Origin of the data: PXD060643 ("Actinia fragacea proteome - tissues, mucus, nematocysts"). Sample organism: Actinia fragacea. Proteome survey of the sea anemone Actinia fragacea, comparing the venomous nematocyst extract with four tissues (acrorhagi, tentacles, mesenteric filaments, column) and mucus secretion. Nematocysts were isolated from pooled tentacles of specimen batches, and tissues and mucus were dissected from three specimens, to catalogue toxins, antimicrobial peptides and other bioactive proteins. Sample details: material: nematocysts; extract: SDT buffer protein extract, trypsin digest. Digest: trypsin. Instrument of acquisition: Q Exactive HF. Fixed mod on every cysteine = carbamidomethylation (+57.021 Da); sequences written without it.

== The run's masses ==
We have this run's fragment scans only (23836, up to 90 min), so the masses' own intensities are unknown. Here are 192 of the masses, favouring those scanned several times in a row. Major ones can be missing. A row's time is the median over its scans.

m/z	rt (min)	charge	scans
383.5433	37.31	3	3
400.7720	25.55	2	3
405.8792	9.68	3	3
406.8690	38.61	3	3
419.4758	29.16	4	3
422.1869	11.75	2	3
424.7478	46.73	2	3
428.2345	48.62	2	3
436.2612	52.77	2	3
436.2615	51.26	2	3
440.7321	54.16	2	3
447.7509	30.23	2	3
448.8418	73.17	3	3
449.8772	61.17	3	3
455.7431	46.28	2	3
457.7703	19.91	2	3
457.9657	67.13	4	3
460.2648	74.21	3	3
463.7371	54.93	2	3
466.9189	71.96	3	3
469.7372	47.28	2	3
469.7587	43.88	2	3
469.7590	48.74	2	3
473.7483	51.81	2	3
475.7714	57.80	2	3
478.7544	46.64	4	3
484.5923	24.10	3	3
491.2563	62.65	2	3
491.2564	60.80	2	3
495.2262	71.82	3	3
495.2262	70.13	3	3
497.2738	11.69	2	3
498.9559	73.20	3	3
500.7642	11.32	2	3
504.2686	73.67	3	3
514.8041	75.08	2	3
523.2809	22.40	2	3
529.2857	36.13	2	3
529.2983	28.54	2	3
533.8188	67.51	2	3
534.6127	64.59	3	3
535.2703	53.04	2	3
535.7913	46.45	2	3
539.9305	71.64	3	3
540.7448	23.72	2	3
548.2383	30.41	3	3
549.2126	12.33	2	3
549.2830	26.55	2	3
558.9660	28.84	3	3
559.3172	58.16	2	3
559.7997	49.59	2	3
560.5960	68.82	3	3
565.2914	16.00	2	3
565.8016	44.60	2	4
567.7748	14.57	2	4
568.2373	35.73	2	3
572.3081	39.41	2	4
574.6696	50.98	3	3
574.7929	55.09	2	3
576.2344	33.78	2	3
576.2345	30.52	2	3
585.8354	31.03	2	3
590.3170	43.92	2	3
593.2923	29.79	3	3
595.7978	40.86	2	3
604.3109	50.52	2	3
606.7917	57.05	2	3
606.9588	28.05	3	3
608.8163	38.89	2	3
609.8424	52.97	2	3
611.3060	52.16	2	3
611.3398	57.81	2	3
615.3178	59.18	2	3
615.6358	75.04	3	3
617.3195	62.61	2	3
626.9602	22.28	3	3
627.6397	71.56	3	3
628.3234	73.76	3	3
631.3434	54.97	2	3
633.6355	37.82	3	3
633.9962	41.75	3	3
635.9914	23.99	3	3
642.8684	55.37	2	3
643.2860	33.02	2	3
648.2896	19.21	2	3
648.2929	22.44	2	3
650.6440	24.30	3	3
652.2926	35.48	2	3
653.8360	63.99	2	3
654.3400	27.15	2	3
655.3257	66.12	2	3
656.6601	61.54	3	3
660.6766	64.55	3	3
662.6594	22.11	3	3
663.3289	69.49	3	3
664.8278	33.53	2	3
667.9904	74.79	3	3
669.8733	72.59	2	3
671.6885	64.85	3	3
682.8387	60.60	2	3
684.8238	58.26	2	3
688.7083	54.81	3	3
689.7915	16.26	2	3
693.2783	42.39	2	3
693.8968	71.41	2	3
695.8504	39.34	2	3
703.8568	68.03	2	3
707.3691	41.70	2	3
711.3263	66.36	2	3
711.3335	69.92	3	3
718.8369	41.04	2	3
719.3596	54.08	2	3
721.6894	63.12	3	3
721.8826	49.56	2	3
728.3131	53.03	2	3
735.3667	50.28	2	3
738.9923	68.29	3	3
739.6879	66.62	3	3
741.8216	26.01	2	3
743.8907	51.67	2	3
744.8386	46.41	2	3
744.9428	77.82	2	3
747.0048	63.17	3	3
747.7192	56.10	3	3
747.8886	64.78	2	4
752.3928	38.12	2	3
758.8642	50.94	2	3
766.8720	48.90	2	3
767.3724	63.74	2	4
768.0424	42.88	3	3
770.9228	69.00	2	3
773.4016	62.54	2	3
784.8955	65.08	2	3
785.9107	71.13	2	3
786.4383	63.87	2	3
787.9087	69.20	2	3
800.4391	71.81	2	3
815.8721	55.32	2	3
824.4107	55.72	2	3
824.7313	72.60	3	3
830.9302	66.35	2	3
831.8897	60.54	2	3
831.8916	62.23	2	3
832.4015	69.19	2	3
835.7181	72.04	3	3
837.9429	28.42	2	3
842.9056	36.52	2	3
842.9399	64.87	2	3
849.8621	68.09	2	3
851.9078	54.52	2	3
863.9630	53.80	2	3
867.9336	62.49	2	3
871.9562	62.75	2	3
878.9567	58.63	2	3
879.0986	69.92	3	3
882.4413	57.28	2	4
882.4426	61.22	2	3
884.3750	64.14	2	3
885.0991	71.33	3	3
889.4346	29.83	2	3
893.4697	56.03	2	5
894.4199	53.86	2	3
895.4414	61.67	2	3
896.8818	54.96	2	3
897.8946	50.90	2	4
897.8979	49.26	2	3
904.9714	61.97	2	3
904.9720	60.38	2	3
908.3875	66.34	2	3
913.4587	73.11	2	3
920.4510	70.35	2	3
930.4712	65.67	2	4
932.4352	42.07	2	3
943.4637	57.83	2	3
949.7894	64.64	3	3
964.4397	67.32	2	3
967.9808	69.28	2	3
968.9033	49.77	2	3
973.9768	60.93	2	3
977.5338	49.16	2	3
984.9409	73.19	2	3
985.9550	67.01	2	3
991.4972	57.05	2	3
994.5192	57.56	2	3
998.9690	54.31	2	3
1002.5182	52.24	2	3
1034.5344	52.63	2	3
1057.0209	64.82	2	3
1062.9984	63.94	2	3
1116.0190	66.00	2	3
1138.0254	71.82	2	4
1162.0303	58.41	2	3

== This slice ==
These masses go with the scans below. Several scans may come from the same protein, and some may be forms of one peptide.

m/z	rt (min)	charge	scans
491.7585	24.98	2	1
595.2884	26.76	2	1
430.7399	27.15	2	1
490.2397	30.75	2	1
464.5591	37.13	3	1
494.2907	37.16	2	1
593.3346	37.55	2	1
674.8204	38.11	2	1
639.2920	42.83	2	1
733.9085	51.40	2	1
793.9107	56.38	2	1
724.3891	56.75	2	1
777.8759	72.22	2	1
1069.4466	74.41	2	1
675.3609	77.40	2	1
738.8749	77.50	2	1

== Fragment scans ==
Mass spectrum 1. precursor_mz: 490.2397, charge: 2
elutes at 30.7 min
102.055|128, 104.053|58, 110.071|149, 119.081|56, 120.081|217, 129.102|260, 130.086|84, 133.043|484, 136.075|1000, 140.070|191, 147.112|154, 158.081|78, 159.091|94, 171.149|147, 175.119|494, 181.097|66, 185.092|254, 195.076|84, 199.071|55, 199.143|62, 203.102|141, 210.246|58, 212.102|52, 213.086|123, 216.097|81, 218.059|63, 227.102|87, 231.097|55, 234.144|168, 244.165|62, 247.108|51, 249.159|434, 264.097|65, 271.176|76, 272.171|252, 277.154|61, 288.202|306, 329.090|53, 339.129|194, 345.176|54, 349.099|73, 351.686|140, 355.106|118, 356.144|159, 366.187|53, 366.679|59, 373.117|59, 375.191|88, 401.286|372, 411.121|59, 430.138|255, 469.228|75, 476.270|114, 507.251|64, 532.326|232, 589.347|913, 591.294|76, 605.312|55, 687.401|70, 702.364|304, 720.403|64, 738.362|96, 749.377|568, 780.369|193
Peak identities:
y1 175.12
y2 288.20
y3 401.29
y4 532.33
y5 589.35
y6 749.38
y6²⁺ 375.19
b2 231.10
y2-NH3 271.18
y6-NH3²⁺ 366.68
b2-H2O 213.09
b3-H2O 373.12
b4-H2O 430.14
a1 102.06
a2 203.10
int(CGM) 349.10
M immonium 104.05
C(cam) immonium 133.04
Top hit: ETCGMILR, 99%
Source protein: von Willebrand factor A domain-containing protein 7-like (LOC116307139, A0A6P8J0W6, Actinia tenebrosa)

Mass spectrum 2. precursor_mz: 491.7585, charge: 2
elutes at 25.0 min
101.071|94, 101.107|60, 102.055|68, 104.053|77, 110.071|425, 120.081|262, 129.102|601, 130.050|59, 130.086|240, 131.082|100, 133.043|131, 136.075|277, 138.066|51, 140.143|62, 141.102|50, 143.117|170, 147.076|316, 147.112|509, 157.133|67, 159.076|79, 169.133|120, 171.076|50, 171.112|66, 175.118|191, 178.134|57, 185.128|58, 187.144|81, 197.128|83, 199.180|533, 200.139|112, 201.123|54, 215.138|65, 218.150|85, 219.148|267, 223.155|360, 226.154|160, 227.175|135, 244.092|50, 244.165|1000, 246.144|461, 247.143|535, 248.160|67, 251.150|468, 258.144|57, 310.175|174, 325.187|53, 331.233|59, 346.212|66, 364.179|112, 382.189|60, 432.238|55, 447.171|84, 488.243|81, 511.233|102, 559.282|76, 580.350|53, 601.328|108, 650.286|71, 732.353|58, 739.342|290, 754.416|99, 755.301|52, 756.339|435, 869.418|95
Peak identities:
y1 147.11
y2 244.17
y6 732.35
b2 251.15
b3 382.19
b4 511.23
b6 739.34
y1-H2O 129.10
y1-NH3 130.09
y2-H2O 226.15
b3-H2O 364.18
a2 223.16
K immonium 101.11
E immonium 102.06
M immonium 104.05
H immonium 110.07
Top hit: HLMEIDPK, 90%
Source protein: Calcium/calmodulin-dependent protein kinase type 1D-like (LOC116298737, A0A6P8I3K7, Actinia tenebrosa)

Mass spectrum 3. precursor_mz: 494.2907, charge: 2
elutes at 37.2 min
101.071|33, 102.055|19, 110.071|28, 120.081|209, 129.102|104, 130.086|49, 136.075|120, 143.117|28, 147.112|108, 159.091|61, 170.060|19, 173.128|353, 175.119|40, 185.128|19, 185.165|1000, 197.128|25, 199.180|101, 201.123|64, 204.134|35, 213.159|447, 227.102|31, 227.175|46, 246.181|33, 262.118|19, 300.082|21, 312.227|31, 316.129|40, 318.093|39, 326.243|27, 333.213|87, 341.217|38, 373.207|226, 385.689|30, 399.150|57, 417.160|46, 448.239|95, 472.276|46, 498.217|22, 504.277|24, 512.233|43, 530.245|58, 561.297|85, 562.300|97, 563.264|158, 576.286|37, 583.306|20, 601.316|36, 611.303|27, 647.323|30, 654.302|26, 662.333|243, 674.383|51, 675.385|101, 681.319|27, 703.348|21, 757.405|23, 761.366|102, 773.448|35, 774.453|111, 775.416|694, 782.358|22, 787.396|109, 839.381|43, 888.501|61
Peak identities:
y1 147.11
y2 246.18
y3 333.21
y4 448.24
y5 563.26
y6 662.33
y7 775.42
y8 888.50
b2 213.16
b3 326.24
y1-H2O 129.10
y1-NH3 130.09
y7-H2O 757.41
a2 185.17
int(IL-CO) 199.18
int(IL) 227.18
int(DDS-H2O) 300.08
int(DDS) 318.09
int(VDDS) 417.16
Top hit: VILVDDSVK, 99%
Source protein: von Willebrand factor A domain-containing protein 7-like (LOC116307139, A0A6P8J0W6, Actinia tenebrosa)
Probably co-isolated: LVVLGSGGVGK [z=2] - y2 204.13, b3 312.23, y6 504.28, y7 561.30, y8 674.38, y9 773.45

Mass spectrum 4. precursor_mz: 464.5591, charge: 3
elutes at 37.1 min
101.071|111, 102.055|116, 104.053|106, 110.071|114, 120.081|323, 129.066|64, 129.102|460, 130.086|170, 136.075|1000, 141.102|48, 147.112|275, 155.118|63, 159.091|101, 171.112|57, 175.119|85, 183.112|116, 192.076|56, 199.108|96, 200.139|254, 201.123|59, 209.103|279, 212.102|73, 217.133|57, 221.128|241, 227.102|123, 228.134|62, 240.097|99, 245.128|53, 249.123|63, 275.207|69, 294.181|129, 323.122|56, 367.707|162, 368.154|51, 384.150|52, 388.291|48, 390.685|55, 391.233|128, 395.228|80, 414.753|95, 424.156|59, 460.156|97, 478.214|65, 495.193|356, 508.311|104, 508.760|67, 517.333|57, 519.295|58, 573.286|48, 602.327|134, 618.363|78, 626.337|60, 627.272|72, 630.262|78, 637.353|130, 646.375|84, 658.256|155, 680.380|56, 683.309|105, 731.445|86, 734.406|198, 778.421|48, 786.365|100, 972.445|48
Peak identities:
y1 147.11
y2 294.18
y3 395.23
y4 508.31
y5 637.35
y6 734.41
y6²⁺ 367.71
b2 209.10
b6 495.19
b7 658.26
y1-H2O 129.10
y1-NH3 130.09
a7 630.26
int(PE-CO) 199.11
int(TF-CO) 221.13
int(PE) 227.10
int(TF) 249.12
E immonium 102.06
H immonium 110.07
F immonium 120.08
Y immonium 136.08
Top hit: AHGGGDYPELTFK, 99%
Source protein: von Willebrand factor A domain-containing protein 7-like (LOC116307139, A0A6P8J0W6, Actinia tenebrosa)

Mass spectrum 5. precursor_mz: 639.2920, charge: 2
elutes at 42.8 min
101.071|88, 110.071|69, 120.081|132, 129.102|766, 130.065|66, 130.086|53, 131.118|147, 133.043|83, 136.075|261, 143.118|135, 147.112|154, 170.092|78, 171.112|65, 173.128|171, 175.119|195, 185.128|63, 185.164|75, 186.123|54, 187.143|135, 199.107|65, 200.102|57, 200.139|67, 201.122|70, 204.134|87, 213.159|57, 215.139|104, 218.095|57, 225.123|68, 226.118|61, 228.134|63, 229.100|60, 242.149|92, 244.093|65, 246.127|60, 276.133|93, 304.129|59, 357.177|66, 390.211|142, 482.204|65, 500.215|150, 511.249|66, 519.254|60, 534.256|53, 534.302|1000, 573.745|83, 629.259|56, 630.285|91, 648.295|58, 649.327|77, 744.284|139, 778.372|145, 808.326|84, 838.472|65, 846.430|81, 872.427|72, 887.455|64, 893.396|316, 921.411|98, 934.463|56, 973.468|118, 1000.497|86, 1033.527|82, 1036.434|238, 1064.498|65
Peak identities:
y1 147.11
y2 204.13
y3 390.21
y4 519.25
y5 648.30
y6 808.33
y7 921.41
y8 1036.43
b2 242.15
b3 357.18
b5 630.29
y1-H2O 129.10
y1-NH3 130.09
y2-H2O 186.12
y9-H2O²⁺ 573.75
b2-NH3 225.12
Q immonium 101.07
C(cam) immonium 133.04
Top hit: IQDLCEEWGK, 90%
Source protein: Kinesin-like protein 6 (LOC116289302, A0A6P8HHG7, Actinia tenebrosa)

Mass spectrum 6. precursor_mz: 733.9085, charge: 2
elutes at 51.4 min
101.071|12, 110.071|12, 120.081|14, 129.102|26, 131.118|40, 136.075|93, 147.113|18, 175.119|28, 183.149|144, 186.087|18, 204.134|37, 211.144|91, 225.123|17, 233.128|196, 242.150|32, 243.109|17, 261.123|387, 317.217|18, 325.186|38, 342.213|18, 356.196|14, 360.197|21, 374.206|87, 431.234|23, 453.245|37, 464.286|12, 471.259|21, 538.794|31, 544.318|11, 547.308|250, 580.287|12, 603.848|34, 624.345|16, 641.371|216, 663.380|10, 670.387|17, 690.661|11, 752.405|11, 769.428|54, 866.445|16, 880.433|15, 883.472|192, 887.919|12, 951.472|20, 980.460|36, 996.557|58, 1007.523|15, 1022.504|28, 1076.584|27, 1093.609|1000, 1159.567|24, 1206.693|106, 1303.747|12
Peak identities:
y1 175.12
y3 360.20
y4 431.23
y5 544.32
y6 641.37
y7 769.43
y8 883.47
y9 996.56
y10 1093.61
y10²⁺ 547.31
y11 1206.69
y11²⁺ 603.85
y12 1303.75
b2 261.12
b3 374.21
b4 471.26
y6-NH3 624.35
y7-NH3 752.41
y8-NH3 866.45
y10-NH3 1076.58
y10-NH3²⁺ 538.79
b2-H2O 243.11
b3-H2O 356.20
b4-H2O 453.25
a2 233.13
int(PI-CO) 183.15
int(GQ) 186.09
int(PI) 211.14
int(PIN) 325.19
int(PIPINQ) 663.38
Q immonium 101.07
Y immonium 136.08
Top hit: YPIPINQPLAGQR, 99%
Source protein: von Willebrand factor A domain-containing protein 7-like (LOC116307139, A0A6P8J0W6, Actinia tenebrosa)
Probably co-isolated: IQGQNQEMLHAACQQFLGK [z=3] - y1 147.11, y2 204.13, b2 242.15, y3 317.22, y4 464.29, y7 880.43, y8 951.47, y9 1022.50, y10 1159.57

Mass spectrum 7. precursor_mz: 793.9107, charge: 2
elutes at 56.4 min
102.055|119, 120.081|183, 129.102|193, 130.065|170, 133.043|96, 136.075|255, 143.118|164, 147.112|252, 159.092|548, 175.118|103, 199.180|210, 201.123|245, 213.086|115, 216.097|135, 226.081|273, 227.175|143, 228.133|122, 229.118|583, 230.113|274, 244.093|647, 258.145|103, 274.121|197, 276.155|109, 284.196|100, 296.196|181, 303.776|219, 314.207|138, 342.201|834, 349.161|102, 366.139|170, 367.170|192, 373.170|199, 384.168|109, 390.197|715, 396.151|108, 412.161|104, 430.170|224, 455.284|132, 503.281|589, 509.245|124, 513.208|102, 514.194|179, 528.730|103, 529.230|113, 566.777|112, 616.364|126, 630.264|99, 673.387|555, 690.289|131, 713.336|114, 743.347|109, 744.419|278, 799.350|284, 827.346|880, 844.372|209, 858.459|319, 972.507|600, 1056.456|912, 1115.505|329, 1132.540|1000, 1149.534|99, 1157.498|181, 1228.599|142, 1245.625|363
Peak identities:
y1 147.11
y2 276.16
y3 390.20
y4 503.28
y5 616.36
y6 673.39
y7 744.42
y8 858.46
y9 972.51
y10 1132.54
y10²⁺ 566.78
y11 1245.63
b2 229.12
b3 342.20
b4 455.28
y1-H2O 129.10
y2-H2O 258.15
y3-NH3 373.17
y10-NH3 1115.51
y11-NH3 1228.60
a2 201.12
a3 314.21
int(IL-CO) 199.18
int(NE-CO) 216.10
int(NE-H2O) 226.08
int(IL) 227.18
int(IN) 228.13
int(NE) 244.09
int(LC) 274.12
int(GII) 284.20
E immonium 102.06
C(cam) immonium 133.04
Top hit: LDILCNNAGIINEK, 99%
Source protein: 15-hydroxyprostaglandin dehydrogenase [NAD(+)] (LOC116289825, A0A6P8HAI3, Actinia tenebrosa)

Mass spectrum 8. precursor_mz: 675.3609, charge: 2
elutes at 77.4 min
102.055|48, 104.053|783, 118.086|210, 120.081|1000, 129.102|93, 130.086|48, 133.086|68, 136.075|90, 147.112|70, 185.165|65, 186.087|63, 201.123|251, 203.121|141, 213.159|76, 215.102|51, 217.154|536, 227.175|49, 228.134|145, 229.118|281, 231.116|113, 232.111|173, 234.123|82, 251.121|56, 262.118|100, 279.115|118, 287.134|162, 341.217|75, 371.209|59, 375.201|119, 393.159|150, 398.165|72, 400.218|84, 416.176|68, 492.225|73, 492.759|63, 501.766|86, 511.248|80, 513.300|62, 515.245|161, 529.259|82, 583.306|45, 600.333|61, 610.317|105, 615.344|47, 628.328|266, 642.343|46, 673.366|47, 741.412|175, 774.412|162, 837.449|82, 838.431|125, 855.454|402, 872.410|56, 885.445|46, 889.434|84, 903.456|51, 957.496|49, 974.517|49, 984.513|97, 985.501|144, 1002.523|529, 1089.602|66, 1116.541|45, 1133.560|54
Peak identities:
y1 118.09
y2 217.15
b2 229.12
b5 515.25
b6 628.33
b7 741.41
b8 855.45
b9 1002.52
b10 1133.56
b6-H2O 610.32
b8-H2O 837.45
b8-NH3 838.43
b9-H2O 984.51
b9-NH3 985.50
b10-NH3 1116.54
a2 201.12
a6 600.33
int(GQ) 186.09
int(MV-CO) 203.12
int(IL) 227.18
int(LN) 228.13
int(MV) 231.12
int(NF-CO) 234.12
int(FM-CO) 251.12
int(NF) 262.12
int(FM) 279.12
int(TGQ) 287.13
int(ILN) 341.22
int(LNF) 375.20
int(NFM) 393.16
int(TGQI) 400.22
int(ETGQ) 416.18
int(NFMV) 492.23
E immonium 102.06
M immonium 104.05
F immonium 120.08
Top hit: VETGQILNFMVV, 99%
Source protein: a variant or close relative of von Willebrand factor A domain-containing protein 7-like (LOC116307139, A0A6P8J0W6, Actinia tenebrosa)

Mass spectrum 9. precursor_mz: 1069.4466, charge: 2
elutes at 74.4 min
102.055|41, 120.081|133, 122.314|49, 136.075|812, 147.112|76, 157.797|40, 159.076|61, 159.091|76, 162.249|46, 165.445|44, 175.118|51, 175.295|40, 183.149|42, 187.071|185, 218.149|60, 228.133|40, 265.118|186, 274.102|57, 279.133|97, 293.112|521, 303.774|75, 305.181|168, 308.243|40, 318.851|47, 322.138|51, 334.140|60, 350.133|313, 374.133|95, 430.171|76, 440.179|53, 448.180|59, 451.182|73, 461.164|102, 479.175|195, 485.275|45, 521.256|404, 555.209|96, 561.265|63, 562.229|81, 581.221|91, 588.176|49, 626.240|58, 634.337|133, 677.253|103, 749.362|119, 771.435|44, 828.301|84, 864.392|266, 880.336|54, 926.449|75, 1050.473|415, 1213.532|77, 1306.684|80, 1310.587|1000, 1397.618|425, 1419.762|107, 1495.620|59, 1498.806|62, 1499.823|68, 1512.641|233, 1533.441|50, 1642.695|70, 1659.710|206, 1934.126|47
Peak identities:
y1 147.11
y2 218.15
y3 305.18
y5 521.26
y6 634.34
y7 749.36
y8 864.39
y9 1050.47
y10 1213.53
y11 1310.59
y12 1397.62
y13 1512.64
y14 1659.71
b2 187.07
b3 350.13
b4 479.18
b5 626.24
b7 828.30
y13-NH3 1495.62
y14-NH3 1642.70
b4-H2O 461.16
a2 159.08
a3 322.14
a4 451.18
int(EY-CO) 265.12
int(EY) 293.11
int(YEF) 440.18
int(YEFD) 555.21
int(PYWD) 562.23
int(PYWDD) 677.25
E immonium 102.06
F immonium 120.08
Y immonium 136.08
W immonium 159.09
Top hit: GEYEFDSPYWDDISESAK, 99%
Source protein: Calcium/calmodulin-dependent protein kinase type 1D-like (LOC116298737, A0A6P8I3K7, Actinia tenebrosa)

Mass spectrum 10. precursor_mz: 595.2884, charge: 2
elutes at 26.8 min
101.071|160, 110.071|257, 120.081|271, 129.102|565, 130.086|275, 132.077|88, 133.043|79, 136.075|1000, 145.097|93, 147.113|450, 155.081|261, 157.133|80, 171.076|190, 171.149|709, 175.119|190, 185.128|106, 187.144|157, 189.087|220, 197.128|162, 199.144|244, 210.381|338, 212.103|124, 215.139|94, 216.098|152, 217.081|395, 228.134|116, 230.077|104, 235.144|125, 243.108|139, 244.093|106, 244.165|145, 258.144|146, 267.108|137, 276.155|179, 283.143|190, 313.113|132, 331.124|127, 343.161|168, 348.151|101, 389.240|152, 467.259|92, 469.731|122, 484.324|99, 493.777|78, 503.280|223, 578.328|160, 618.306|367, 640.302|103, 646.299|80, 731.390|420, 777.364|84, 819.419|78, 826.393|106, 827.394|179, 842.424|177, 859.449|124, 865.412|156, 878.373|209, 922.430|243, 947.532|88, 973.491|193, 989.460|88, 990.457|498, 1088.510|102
Peak identities:
y1 147.11
y2 276.16
y3 389.24
y4 503.28
y5 618.31
y6 731.39
y7 859.45
y8 973.49
y9 1088.51
b2 217.08
b3 331.12
y1-H2O 129.10
y1-NH3 130.09
y2-H2O 258.14
y7-NH3 842.42
b3-H2O 313.11
a2 189.09
int(LDN) 343.16
Q immonium 101.07
Top hit: TDNQLDNLEK, 99%
Source protein: Charged multivesicular body protein 6-A-like (LOC116296289, A0A6P8HXS1, Actinia tenebrosa)

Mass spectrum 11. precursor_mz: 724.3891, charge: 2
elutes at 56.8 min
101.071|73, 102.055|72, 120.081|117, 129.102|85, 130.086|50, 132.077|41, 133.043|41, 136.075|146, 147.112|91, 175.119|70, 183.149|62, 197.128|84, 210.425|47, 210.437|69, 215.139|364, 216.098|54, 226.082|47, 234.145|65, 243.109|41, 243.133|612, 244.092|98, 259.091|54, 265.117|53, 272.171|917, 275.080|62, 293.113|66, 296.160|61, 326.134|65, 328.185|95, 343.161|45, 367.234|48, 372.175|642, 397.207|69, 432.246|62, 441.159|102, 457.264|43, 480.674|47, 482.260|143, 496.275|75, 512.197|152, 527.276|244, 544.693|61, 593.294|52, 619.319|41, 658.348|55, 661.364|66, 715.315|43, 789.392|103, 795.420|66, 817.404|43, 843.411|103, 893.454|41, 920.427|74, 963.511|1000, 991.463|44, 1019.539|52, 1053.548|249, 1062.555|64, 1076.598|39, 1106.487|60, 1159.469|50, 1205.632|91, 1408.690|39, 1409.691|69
Peak identities:
y1 147.11
y4 432.25
y7 795.42
y9 963.51
y9²⁺ 482.26
y10 1076.60
y11 1205.63
b2 243.13
b3 372.18
y1-H2O 129.10
y1-NH3 130.09
a2 215.14
int(EE) 259.09
E immonium 102.06
Y immonium 136.08
Top hit: LEEIPASYIEGVK, 99%
Source protein: phenylalanine--tRNA ligase (LOC116287962, A0A6P8HDA5, Actinia tenebrosa)
Probably co-isolated: QDVDAMMSLADPR [z=2] - y1 175.12, b2 244.09, y2 272.17, b3 343.16, y6 658.35, y7 789.39, y8 920.43, y9 991.46, y10 1106.49

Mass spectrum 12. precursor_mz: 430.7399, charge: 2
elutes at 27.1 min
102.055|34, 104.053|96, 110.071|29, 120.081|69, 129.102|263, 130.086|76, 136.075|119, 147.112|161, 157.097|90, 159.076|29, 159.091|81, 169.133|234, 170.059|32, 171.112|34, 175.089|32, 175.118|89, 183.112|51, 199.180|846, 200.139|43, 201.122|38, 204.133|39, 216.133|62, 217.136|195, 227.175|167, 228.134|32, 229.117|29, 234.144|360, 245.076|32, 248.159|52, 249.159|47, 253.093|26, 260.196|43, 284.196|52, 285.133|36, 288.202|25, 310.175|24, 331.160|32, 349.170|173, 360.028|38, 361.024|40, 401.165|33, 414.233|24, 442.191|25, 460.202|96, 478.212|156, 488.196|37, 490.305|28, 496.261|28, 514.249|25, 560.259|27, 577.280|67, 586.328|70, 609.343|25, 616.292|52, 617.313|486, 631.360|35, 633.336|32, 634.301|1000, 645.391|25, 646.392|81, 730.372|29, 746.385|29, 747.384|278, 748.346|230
Peak identities:
y1 147.11
y2 234.14
y3 349.17
y4 478.21
y5 577.28
y6 634.30
y7 747.38
b2 227.18
b3 284.20
y1-H2O 129.10
y1-NH3 130.09
y2-H2O 216.13
y3-H2O 331.16
y4-H2O 460.20
y5-NH3 560.26
y6-H2O 616.29
a2 199.18
int(GV) 157.10
int(LG) 171.11
int(VE-CO) 201.12
int(VE) 229.12
int(ED) 245.08
int(GVED) 401.17
E immonium 102.06
Top hit: LLGVEDSK, 99%
Source protein: a variant or close relative of von Willebrand factor A domain-containing protein 7-like (LOC116307139, A0A6P8J0W6, Actinia tenebrosa)

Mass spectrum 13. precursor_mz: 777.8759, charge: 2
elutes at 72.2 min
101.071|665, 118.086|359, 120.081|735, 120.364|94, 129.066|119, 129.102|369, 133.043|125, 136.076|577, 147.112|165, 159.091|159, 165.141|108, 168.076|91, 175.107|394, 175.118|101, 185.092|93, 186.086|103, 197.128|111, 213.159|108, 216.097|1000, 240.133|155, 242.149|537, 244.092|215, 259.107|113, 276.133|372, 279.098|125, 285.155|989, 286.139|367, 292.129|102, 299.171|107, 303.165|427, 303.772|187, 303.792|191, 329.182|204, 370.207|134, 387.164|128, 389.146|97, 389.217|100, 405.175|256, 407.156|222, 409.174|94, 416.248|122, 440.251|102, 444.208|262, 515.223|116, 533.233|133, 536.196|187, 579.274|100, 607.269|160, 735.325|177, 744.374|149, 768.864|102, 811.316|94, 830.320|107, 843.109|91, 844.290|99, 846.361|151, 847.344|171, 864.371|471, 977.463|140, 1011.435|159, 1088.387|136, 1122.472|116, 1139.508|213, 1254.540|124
Peak identities:
y1 118.09
y2 175.11
y3 303.17
y4 416.25
b2 216.10
b3 329.18
b4 444.21
b5 607.27
b6 735.33
b7 864.37
b8 1011.44
b9 1139.51
y3-H2O 285.16
y3-NH3 286.14
b7-H2O 846.36
b7-NH3 847.34
b9-NH3 1122.47
a5 579.27
prec-H2O²⁺ 768.86
int(QG) 186.09
int(QI) 242.15
int(FQ) 276.13
int(DY) 279.10
int(YQ) 292.13
int(IQG) 299.17
int(QIQ) 370.21
int(QEF-H2O) 387.16
int(FQI) 389.22
int(QEF) 405.18
int(DYQ) 407.16
int(QEFQ) 533.23
int(DYQE) 536.20
Q immonium 101.07
F immonium 120.08
Y immonium 136.08
Top hit: TNIDYQEFQIQGV, 99%
Source protein: 15-hydroxyprostaglandin dehydrogenase [NAD(+)] (LOC116289825, A0A6P8HAI3, Actinia tenebrosa)

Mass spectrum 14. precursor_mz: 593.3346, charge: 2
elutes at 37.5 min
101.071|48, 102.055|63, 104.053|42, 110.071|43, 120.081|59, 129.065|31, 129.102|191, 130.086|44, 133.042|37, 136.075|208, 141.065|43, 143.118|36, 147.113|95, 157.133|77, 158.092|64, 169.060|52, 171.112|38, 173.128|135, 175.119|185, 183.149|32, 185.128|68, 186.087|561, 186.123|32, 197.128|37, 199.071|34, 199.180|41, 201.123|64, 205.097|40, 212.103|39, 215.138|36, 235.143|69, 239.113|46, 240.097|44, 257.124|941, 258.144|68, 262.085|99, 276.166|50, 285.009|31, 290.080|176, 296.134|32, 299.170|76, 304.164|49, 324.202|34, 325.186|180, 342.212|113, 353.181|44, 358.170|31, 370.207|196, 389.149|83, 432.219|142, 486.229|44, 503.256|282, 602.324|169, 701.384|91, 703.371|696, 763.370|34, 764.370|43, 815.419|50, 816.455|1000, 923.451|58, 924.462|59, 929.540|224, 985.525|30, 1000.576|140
Peak identities:
y1 175.12
y2 304.16
y4 432.22
y5 503.26
y6 602.32
y7 703.37
y8 816.46
y9 929.54
y10 1000.58
b2 186.09
b3 257.12
b4 370.21
y3-NH3 358.17
y5-NH3 486.23
b2-NH3 169.06
b3-H2O 239.11
b3-NH3 240.10
b4-NH3 353.18
a2 158.09
a4 342.21
int(AG-CO) 101.07
int(AG) 129.07
int(VA-CO) 143.12
int(AI-CO) 157.13
int(VA) 171.11
int(TV-CO) 173.13
int(AI) 185.13
int(IT-H2O) 197.13
int(TV) 201.12
int(IT) 215.14
int(NAI) 299.17
E immonium 102.06
Top hit: ANAIITVAGAER, 99%
Source protein: von Willebrand factor A domain-containing protein 7-like (LOC116307139, A0A6P8J0W6, Actinia tenebrosa)

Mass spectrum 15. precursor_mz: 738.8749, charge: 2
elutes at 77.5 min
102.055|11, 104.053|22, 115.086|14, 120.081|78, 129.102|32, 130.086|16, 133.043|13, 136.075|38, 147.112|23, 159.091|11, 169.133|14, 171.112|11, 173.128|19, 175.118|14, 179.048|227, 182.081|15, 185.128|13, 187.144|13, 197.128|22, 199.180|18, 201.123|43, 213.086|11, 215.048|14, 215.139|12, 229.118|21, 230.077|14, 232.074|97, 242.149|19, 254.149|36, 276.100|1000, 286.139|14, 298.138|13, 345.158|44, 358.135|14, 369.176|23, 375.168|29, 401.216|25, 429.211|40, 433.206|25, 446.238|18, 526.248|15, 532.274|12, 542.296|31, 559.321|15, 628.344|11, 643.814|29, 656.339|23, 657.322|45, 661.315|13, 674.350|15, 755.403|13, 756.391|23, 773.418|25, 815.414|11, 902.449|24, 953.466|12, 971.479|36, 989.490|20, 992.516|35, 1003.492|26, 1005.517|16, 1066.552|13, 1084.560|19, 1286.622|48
Peak identities:
y1 179.05
y2 276.10
y3 375.17
b2 242.15
b4 446.24
b5 559.32
b6 674.35
b7 773.42
b9 989.49
b4-NH3 429.21
b5-NH3 542.30
b6-H2O 656.34
b6-NH3 657.32
b7-H2O 755.40
b7-NH3 756.39
b9-H2O 971.48
b10-H2O 1084.56
int(VP-CO) 169.13
int(LG) 171.11
int(SI-CO) 173.13
int(VP) 197.13
int(SI) 201.12
int(LD) 229.12
int(GFLD) 433.21
E immonium 102.06
F immonium 120.08
C(cam) immonium 133.04
Top hit: QLGFLDVESIVPC, 99%
Source protein: Deleted in malignant brain tumors 1 protein-like isoform X1 (LOC116287703, A0A6P8H1H4, Actinia tenebrosa)

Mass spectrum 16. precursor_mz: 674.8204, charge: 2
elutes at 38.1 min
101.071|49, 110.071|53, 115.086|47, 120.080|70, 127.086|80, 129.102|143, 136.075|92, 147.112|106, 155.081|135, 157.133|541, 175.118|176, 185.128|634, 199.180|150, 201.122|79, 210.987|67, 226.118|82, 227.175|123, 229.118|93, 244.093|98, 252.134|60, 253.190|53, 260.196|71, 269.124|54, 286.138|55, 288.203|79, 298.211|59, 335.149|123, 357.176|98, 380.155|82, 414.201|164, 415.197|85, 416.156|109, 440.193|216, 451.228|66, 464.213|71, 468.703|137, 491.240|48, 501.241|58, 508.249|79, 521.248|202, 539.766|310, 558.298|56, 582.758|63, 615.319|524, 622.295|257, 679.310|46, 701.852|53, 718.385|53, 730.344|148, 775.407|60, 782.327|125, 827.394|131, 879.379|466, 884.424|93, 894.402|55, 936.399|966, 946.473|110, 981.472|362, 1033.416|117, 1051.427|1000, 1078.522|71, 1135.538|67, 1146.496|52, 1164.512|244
Peak identities: no ion series assigned
Top hit: unassigned

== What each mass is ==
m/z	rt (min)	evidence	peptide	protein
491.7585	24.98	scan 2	HLMEIDPK	Calcium/calmodulin-dependent protein kinase type 1D-like (A0A6P8I3K7)
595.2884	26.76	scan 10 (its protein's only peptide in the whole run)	TDNQLDNLEK	Charged multivesicular body protein 6-A-like (A0A6P8HXS1) (rests on one peptide)
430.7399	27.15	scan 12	LLGVEDSK	a variant or close relative of von Willebrand factor A domain-containing protein 7-like (A0A6P8J0W6)
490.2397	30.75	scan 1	ETCGMILR	von Willebrand factor A domain-containing protein 7-like (A0A6P8J0W6)
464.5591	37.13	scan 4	AHGGGDYPELTFK	von Willebrand factor A domain-containing protein 7-like (A0A6P8J0W6)
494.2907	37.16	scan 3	VILVDDSVK	von Willebrand factor A domain-containing protein 7-like (A0A6P8J0W6)
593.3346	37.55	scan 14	ANAIITVAGAER	von Willebrand factor A domain-containing protein 7-like (A0A6P8J0W6)
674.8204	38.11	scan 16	not assigned	-
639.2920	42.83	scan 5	IQDLCEEWGK	Kinesin-like protein 6 (A0A6P8HHG7)
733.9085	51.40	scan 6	YPIPINQPLAGQR	von Willebrand factor A domain-containing protein 7-like (A0A6P8J0W6)
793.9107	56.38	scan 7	LDILCNNAGIINEK	15-hydroxyprostaglandin dehydrogenase [NAD(+)] (A0A6P8HAI3)
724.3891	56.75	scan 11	LEEIPASYIEGVK	phenylalanine--tRNA ligase (A0A6P8HDA5)
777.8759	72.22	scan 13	TNIDYQEFQIQGV	15-hydroxyprostaglandin dehydrogenase [NAD(+)] (A0A6P8HAI3)
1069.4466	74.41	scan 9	GEYEFDSPYWDDISESAK	Calcium/calmodulin-dependent protein kinase type 1D-like (A0A6P8I3K7)
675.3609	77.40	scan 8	VETGQILNFMVV	a variant or close relative of von Willebrand factor A domain-containing protein 7-like (A0A6P8J0W6)
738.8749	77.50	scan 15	QLGFLDVESIVPC	Deleted in malignant brain tumors 1 protein-like isoform X1 (A0A6P8H1H4)

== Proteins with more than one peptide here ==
- Scans 1, 3, 4, 6, 8, 12 and 14: 7 peptides of von Willebrand factor A domain-containing protein 7-like (LOC116307139, A0A6P8J0W6, Actinia tenebrosa) or of its close relatives.
- Scans 2 and 9: 2 peptides of Calcium/calmodulin-dependent protein kinase type 1D-like (LOC116298737, A0A6P8I3K7, Actinia tenebrosa). These scans cover residues 256-273 and 278-285 of its 361 residues.
- Scans 7 and 13: 2 peptides of 15-hydroxyprostaglandin dehydrogenase [NAD(+)] (LOC116289825, A0A6P8HAI3, Actinia tenebrosa). These scans cover residues 86-99 and 234-246 of its 246 residues.